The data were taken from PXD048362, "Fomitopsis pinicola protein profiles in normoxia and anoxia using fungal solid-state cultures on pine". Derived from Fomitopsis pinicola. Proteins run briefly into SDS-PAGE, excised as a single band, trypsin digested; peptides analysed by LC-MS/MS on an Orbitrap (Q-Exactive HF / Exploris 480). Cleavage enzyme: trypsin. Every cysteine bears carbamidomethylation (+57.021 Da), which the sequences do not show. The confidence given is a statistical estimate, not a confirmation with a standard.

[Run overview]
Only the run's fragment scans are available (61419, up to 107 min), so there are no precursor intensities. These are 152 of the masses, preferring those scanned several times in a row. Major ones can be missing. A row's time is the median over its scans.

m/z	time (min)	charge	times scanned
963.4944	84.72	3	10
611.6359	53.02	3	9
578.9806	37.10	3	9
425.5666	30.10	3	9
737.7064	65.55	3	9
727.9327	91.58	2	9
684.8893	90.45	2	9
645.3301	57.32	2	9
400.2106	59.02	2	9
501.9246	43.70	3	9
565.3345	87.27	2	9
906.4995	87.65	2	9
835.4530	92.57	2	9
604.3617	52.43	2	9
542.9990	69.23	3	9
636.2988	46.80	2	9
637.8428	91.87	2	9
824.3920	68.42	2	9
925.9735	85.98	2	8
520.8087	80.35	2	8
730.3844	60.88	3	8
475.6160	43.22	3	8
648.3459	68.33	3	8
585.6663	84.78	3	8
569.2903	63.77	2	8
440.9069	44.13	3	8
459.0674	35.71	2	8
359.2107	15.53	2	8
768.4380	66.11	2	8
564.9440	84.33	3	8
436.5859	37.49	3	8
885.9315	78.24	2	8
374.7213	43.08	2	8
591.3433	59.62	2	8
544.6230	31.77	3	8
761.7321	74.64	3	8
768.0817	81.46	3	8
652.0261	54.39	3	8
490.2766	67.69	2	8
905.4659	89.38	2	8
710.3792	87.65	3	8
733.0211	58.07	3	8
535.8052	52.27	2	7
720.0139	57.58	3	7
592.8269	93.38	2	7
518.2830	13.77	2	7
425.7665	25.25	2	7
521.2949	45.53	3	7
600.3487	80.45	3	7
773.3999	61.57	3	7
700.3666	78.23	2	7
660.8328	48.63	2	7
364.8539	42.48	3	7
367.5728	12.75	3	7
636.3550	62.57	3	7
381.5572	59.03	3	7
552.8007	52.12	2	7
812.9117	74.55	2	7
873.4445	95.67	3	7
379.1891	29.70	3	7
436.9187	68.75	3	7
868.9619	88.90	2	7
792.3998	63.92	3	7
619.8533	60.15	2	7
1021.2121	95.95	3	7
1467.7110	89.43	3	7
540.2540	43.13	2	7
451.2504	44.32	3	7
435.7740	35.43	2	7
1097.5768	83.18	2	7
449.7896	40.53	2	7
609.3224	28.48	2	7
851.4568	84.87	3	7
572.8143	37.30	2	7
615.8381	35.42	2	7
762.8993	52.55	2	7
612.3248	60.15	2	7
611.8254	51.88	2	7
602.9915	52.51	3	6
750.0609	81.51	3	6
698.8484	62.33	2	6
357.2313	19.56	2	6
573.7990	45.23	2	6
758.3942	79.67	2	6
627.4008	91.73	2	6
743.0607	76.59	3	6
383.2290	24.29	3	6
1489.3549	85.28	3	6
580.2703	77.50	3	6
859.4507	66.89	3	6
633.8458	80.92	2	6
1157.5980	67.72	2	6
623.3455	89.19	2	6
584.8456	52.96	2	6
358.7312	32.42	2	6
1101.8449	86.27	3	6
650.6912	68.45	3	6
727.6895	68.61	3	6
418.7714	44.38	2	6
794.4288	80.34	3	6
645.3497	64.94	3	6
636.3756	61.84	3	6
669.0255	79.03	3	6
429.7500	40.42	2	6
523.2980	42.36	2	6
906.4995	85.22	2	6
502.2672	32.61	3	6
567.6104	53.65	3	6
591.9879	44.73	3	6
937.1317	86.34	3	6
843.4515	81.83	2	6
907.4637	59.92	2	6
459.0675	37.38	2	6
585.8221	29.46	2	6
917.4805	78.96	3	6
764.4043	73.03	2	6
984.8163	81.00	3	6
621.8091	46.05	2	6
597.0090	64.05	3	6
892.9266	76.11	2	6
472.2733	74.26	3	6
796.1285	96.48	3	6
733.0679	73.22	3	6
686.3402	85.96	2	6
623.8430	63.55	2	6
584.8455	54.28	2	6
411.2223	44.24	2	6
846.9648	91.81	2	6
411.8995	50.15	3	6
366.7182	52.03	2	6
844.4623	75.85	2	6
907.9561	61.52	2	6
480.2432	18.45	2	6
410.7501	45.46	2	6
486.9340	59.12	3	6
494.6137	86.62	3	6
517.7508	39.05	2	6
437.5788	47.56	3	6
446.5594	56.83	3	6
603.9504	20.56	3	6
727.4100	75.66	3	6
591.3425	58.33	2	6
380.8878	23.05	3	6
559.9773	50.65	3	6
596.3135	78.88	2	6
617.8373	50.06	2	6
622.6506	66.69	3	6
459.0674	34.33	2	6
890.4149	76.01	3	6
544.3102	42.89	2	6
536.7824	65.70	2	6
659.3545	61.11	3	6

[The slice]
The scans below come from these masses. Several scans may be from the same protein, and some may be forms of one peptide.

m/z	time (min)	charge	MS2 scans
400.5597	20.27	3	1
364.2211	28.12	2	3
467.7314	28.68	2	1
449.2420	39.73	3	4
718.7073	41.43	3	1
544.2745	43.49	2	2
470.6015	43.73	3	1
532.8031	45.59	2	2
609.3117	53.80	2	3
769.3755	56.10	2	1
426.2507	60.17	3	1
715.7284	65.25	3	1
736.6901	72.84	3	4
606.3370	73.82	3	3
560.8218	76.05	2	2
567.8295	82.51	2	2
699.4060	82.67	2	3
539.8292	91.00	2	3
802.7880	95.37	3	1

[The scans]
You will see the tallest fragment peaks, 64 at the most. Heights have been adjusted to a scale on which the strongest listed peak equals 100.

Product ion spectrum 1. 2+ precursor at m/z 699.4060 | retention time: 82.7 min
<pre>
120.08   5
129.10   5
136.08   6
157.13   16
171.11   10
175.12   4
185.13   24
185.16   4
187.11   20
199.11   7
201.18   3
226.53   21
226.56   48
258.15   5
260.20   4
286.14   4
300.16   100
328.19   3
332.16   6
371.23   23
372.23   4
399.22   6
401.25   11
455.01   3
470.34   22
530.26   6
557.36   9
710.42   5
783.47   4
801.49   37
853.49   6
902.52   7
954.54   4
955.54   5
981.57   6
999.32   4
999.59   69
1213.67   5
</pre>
Suggested sequence: IADVPTPFSPLLK [firm, 99%]
Fragment matches: {"260.20": "y2", "470.34": "y4", "557.36": "y5", "801.49": "y7", "401.25": "y7 2+", "902.52": "y8", "999.59": "y9", "1213.67": "y11", "185.13": "b2", "300.16": "b3", "399.22": "b4", "129.10": "y1-H2O", "783.47": "y7-H2O", "981.57": "y9-H2O", "157.13": "a2", "371.23": "a4", "171.11": "PT-CO internal", "199.11": "PT internal", "286.14": "ADV internal", "332.16": "PFS internal", "530.26": "PTPFS internal", "120.08": "imm. F"}

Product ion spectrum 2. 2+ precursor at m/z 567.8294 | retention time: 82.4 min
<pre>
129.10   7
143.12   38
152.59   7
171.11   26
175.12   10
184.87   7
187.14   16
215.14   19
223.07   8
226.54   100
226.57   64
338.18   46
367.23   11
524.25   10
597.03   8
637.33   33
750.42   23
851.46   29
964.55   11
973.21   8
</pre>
Suggested sequence: GILTIIADYR [firm, 99%]
Fragment matches: {"175.12": "y1", "338.18": "y2", "524.25": "y4", "637.33": "y5", "750.42": "y6", "851.46": "y7", "964.55": "y8", "171.11": "b2", "367.23": "b4-H2O", "143.12": "a2", "187.14": "LT-CO internal", "215.14": "LT internal"}

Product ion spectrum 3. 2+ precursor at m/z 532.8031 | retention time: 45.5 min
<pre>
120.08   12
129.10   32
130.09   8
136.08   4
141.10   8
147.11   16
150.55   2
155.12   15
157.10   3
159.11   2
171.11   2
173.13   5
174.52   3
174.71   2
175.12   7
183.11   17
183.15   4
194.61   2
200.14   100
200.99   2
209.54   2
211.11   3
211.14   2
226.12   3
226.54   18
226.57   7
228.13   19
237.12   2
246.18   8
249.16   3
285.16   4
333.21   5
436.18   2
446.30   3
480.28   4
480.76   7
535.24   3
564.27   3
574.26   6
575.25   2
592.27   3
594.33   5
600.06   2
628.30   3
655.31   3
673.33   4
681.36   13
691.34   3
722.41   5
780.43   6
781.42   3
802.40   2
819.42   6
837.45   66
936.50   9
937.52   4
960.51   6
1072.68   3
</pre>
Suggested sequence: KVDFESLVK [firm, 99%]
Fragment matches: {"147.11": "y1", "246.18": "y2", "446.30": "y4", "722.41": "y6", "936.50": "y8", "819.42": "b7", "129.10": "y1-H2O", "130.09": "y1-NH3", "211.14": "b2-NH3", "237.12": "b4-NH3 2+", "802.40": "b7-NH3", "120.08": "imm. F"}
Likely also present: NIGVSNFSVK (2+, m/z 532.79): b2 228.13, b3 285.16, y3 333.21, y4 480.28, y5 594.33, y6 681.36, y7 780.43, y8 837.45

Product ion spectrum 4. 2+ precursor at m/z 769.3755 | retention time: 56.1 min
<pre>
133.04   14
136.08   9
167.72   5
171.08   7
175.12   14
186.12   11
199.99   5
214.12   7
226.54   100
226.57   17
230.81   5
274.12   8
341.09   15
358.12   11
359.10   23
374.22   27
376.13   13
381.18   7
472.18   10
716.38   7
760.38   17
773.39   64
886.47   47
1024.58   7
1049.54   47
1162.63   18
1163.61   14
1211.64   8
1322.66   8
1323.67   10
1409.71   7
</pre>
Suggested sequence: QSCLYLGNLDAQR [firm, 99%]
Fragment matches: {"175.12": "y1", "374.22": "y3", "716.38": "y6", "773.39": "y7", "886.47": "y8", "1049.54": "y9", "1162.63": "y10", "1322.66": "y11", "1409.71": "y12", "376.13": "b3", "358.12": "b3-H2O", "359.10": "b3-NH3", "472.18": "b4-NH3", "760.38": "p-H2O 2+", "274.12": "CL internal", "133.04": "imm. C(cam)", "136.08": "imm. Y", "1323.67": "y11 iso1"}

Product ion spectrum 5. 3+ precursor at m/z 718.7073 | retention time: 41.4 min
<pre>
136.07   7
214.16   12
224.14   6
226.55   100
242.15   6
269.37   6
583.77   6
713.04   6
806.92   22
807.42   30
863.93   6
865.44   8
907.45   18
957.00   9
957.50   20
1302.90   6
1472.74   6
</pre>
Suggested sequence: QLVSNPNNIVVATCREPSR [tentative, 60%]
Fragment matches: {"806.92": "y14 2+", "863.93": "y15 2+", "907.45": "y16 2+", "957.00": "y17 2+", "242.15": "b2", "224.14": "b2-H2O", "214.16": "a2", "713.04": "p-NH3 3+", "807.42": "y14 2+ iso1", "957.50": "y17 2+ iso1"}

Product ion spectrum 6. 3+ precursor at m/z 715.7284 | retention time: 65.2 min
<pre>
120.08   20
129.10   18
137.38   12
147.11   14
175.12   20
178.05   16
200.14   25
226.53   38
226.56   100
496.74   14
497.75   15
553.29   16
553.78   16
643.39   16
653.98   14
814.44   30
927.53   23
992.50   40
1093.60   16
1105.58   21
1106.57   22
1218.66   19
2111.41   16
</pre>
Suggested sequence: YFRPAEVELLLGNPAKAEK [good, 90%]
Fragment matches: {"147.11": "y1", "643.39": "y6", "814.44": "y8", "927.53": "y9", "992.50": "b8", "496.74": "b8 2+", "1105.58": "b9", "553.29": "b9 2+", "1218.66": "b10", "129.10": "y1-H2O", "120.08": "imm. F"}

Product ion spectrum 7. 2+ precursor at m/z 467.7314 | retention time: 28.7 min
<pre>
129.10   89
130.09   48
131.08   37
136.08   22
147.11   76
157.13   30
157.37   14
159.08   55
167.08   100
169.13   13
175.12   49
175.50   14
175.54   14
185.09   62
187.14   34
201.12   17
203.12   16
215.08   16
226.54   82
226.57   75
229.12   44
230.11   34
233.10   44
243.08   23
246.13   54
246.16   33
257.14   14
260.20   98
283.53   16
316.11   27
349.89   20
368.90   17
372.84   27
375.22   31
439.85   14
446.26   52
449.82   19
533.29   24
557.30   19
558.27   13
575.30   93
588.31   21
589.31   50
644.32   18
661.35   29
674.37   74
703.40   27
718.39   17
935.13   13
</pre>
Suggested sequence: EMVEADLK [firm, 98%]
Fragment matches: {"147.11": "y1", "260.20": "y2", "375.22": "y3", "446.26": "y4", "575.30": "y5", "674.37": "y6", "129.10": "y1-H2O", "130.09": "y1-NH3", "243.08": "b2-H2O", "233.10": "a2", "316.11": "EAD internal"}

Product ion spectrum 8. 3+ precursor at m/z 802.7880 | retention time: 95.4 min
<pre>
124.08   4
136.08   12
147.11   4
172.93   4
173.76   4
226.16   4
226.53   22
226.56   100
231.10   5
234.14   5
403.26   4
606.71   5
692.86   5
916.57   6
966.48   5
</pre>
Suggested sequence: KVALISGITGQDGSYLTELLLSK [tentative, 60%]
Fragment matches: {"147.11": "y1", "234.14": "y2", "916.57": "y8", "136.08": "imm. Y"}

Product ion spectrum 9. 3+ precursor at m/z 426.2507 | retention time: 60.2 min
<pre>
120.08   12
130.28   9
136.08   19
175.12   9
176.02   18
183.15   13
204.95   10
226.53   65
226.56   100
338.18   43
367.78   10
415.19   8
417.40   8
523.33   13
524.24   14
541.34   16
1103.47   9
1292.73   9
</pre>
Suggested sequence: RGILTVIADYR [good, 90%]
Fragment matches: {"175.12": "y1", "338.18": "y2", "524.24": "y4", "541.34": "b5", "523.33": "b5-H2O", "136.08": "imm. Y"}

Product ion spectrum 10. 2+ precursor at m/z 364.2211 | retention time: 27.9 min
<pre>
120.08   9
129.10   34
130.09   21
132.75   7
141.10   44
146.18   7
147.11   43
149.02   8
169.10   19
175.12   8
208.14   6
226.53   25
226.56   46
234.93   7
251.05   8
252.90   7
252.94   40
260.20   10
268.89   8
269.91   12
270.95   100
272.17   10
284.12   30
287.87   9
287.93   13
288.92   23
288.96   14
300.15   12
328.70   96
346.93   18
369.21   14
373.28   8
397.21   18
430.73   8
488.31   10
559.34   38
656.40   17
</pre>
Suggested sequence: APADILK [firm, 99%]
Fragment matches: {"147.11": "y1", "260.20": "y2", "373.28": "y3", "488.31": "y4", "559.34": "y5", "656.40": "y6", "328.70": "y6 2+", "169.10": "b2", "129.10": "y1-H2O", "130.09": "y1-NH3", "141.10": "a2", "300.15": "ADI internal", "397.21": "PADI internal"}

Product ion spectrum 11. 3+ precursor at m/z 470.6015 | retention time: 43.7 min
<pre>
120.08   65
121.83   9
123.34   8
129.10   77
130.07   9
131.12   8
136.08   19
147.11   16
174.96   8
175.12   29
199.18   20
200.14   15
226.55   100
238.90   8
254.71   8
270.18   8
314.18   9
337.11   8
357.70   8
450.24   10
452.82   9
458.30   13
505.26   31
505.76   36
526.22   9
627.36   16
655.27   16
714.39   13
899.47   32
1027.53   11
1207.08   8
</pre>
Suggested sequence: GVILQGGAYTFKR [firm, 99%]
Fragment matches: {"175.12": "y1", "714.39": "y5", "357.70": "y5 2+", "899.47": "y8", "450.24": "y8 2+", "1027.53": "y9", "627.36": "y11 2+", "270.18": "b3", "505.26": "y9-H2O 2+", "505.76": "y9-NH3 2+", "129.10": "a2", "120.08": "imm. F", "136.08": "imm. Y"}

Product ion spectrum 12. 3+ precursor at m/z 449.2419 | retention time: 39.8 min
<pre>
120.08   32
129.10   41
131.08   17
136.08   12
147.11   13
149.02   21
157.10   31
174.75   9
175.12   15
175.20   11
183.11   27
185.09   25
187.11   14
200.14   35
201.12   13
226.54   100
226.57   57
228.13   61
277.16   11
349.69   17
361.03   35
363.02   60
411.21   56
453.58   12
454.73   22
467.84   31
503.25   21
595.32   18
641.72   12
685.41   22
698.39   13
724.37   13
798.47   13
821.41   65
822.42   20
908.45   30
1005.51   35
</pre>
Suggested sequence: LNLPSPEEYRK [firm, 99%]
Fragment matches: {"147.11": "y1", "595.32": "y4", "724.37": "y5", "821.41": "y6", "411.21": "y6 2+", "908.45": "y7", "454.73": "y7 2+", "1005.51": "y8", "503.25": "y8 2+", "228.13": "b2", "129.10": "y1-H2O", "200.14": "a2", "136.08": "imm. Y"}

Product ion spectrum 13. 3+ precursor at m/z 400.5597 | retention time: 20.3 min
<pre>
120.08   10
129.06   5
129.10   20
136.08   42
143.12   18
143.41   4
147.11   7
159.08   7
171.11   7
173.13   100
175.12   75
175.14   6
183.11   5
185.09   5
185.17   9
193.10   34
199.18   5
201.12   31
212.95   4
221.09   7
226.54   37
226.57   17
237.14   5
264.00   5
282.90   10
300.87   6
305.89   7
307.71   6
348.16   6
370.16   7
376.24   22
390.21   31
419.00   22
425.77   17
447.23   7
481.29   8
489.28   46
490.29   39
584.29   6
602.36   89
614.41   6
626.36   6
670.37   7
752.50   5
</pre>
Suggested sequence: GYEVHGIIRR [firm, 99%]
Fragment matches: {"175.12": "y1", "614.41": "y5", "307.71": "y5 2+", "376.24": "y6 2+", "425.77": "y7 2+", "490.29": "y8 2+", "221.09": "b2", "481.29": "y8-H2O 2+", "193.10": "a2", "136.08": "imm. Y"}

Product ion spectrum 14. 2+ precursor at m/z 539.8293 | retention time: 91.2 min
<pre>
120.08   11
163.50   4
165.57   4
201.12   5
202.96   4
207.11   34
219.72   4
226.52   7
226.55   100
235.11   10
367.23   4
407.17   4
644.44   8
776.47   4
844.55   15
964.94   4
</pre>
Suggested sequence: SFSLLGITIK [tentative, 60%]
Fragment matches: {"644.44": "y6", "844.55": "y8", "235.11": "b2", "207.11": "a2", "120.08": "imm. F"}

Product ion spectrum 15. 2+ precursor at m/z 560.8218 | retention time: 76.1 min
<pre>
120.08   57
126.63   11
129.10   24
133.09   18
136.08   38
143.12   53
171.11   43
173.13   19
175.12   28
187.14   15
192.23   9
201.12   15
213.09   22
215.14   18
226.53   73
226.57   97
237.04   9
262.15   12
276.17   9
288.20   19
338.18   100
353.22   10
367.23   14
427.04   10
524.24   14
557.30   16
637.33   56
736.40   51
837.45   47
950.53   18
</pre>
Against scan 9, this peptide measures about 156.10 Da lighter. Recurring here: that scan's y1, y2 and y4.
Suggested sequence: GILTVIADYR [firm, 99%]
Fragment matches: {"175.12": "y1", "338.18": "y2", "524.24": "y4", "637.33": "y5", "736.40": "y6", "837.45": "y7", "950.53": "y8", "171.11": "b2", "367.23": "b4-H2O", "143.12": "a2", "173.13": "TV-CO internal", "187.14": "LT-CO internal", "201.12": "TV internal", "215.14": "LT internal", "136.08": "imm. Y"}

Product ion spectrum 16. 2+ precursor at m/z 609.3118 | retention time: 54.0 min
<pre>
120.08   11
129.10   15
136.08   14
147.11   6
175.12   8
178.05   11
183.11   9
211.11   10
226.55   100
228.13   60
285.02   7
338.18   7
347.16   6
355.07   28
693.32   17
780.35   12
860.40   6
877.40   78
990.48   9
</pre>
Against scan 12, this peptide measures about 128.09 Da lighter. Recurring here: that scan's b2. Moved by the same mass, divided by the ion's charge: that scan's y6 to 693.32 (y5 here), y6 2+ to 347.16 (y5 2+ here), y7 to 780.35 (y6 here), y8 to 877.40 (y7 here).
Suggested sequence: LNLPSPEEYR [firm, 99%]
Fragment matches: {"175.12": "y1", "338.18": "y2", "693.32": "y5", "347.16": "y5 2+", "780.35": "y6", "877.40": "y7", "990.48": "y8", "228.13": "b2", "211.11": "b2-NH3", "136.08": "imm. Y"}

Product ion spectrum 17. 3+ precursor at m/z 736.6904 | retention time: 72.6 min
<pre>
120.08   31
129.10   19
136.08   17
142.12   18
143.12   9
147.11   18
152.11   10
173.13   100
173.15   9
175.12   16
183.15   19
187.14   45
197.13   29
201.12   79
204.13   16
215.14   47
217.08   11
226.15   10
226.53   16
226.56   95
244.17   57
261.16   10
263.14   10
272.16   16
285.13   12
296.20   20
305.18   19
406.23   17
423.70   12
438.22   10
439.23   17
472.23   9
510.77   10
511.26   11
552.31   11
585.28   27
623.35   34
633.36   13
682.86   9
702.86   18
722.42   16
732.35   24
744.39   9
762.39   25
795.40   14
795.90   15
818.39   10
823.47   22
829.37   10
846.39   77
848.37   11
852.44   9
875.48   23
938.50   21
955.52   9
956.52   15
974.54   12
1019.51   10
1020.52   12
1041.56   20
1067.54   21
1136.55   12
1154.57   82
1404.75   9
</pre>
Suggested sequence: no reliable match

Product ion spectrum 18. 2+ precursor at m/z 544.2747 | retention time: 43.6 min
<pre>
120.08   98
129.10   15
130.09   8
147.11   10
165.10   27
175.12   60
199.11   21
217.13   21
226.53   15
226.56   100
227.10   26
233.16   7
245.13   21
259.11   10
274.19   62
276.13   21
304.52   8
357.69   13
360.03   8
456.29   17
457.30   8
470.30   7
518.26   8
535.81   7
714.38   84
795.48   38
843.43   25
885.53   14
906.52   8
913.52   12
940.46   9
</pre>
Suggested sequence: FPEPVEDVR [firm, 99%]
Fragment matches: {"175.12": "y1", "274.19": "y2", "518.26": "y4", "714.38": "y6", "357.69": "y6 2+", "843.43": "y7", "940.46": "y8", "245.13": "b2", "217.13": "a2", "199.11": "PE-CO internal", "227.10": "PE internal", "120.08": "imm. F"}

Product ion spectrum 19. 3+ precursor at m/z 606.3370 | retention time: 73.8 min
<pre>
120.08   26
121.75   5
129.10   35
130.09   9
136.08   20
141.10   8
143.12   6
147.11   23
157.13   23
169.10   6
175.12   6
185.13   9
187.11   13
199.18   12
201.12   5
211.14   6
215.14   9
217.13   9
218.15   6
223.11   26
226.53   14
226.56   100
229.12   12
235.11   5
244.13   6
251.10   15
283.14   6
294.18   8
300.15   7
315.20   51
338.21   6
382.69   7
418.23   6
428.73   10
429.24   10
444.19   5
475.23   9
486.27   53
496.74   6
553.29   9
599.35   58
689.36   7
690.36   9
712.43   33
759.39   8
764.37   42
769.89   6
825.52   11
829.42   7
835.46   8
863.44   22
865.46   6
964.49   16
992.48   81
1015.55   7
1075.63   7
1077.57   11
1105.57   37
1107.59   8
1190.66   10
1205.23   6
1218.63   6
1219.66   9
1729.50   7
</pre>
Against scan 6, the neutral mass is about 328.17 Da lighter. Recurring here: scan 6's b8, b8 2+, b9, b9 2+ and y1. Shifted by that mass: scan 6's y6 to 315.20 (y3 here), y8 to 486.27 (y5 here), y9 to 599.35 (y6 here).
Suggested sequence: YFRPAEVELLLGNPAK [firm, 99%]
Fragment matches: {"147.11": "y1", "218.15": "y2", "315.20": "y3", "486.27": "y5", "599.35": "y6", "712.43": "y7", "825.52": "y8", "764.37": "b6", "382.69": "b6 2+", "863.44": "b7", "992.48": "b8", "496.74": "b8 2+", "1105.57": "b9", "553.29": "b9 2+", "129.10": "y1-H2O", "130.09": "y1-NH3", "201.12": "y2-NH3", "283.14": "a2", "964.49": "a8", "1077.57": "a9", "141.10": "PA-CO internal", "169.10": "PA internal", "229.12": "EV internal", "300.15": "AEV internal", "120.08": "imm. F", "136.08": "imm. Y"}

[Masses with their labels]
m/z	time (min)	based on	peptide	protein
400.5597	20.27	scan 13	GYEVHGIIRR	GDP-mannose 4,6-dehydratase (S8EB76)
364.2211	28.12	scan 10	APADILK	BD-FAE-like domain-containing protein (S8FVJ3)
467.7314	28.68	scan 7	EMVEADLK	GDP-mannose 4,6-dehydratase (S8EB76)
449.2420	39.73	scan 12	LNLPSPEEYRK	GDP-mannose 4,6-dehydratase (S8EB76)
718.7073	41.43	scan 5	QLVSNPNNIVVATCREPSR (uncertain)	NAD-binding protein (S8F2Y1), if the peptide is right
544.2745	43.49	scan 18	FPEPVEDVR	BD-FAE-like domain-containing protein (S8FVJ3)
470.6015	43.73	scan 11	GVILQGGAYTFKR	BD-FAE-like domain-containing protein (S8FVJ3)
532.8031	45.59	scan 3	KVDFESLVK	GDP-mannose 4,6-dehydratase (S8EB76)
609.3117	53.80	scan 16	LNLPSPEEYR	GDP-mannose 4,6-dehydratase (S8EB76)
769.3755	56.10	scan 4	QSCLYLGNLDAQR	GDP-mannose 4,6-dehydratase (S8EB76)
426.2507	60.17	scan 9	RGILTVIADYR	BD-FAE-like domain-containing protein (S8FVJ3)
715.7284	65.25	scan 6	YFRPAEVELLLGNPAKAEK	GDP-mannose 4,6-dehydratase (S8EB76)
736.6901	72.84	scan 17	unknown	-
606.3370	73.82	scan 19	YFRPAEVELLLGNPAK	GDP-mannose 4,6-dehydratase (S8EB76)
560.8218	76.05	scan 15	GILTVIADYR	BD-FAE-like domain-containing protein (S8FVJ3)
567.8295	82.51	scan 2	GILTIIADYR	a variant or close relative of BD-FAE-like domain-containing protein (S8FVJ3)
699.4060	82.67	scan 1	IADVPTPFSPLLK	GDP-mannose 4,6-dehydratase (S8EB76)
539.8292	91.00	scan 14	SFSLLGITIK (uncertain)	GDP-mannose 4,6-dehydratase (S8EB76), if the peptide is right
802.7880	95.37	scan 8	KVALISGITGQDGSYLTELLLSK (uncertain)	GDP-mannose 4,6-dehydratase (S8EB76), if the peptide is right

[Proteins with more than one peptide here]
- Scans 1, 3, 4, 6, 7, 12, 13, 16 and 19: 9 peptides of GDP-mannose 4,6-dehydratase (FOMPIDRAFT_1122381, S8EB76, Fomitopsis schrenkii). These scans cover residues 7-30, 55-64, 242-254, 330-348 and 355-371 of its 381 residues. Scans 8 and 14 may belong here too.
- Scans 2, 9, 10, 11, 15 and 18: 6 peptides of BD-FAE-like domain-containing protein (FOMPIDRAFT_1047945, S8FVJ3, Fomitopsis schrenkii) or of its close relatives.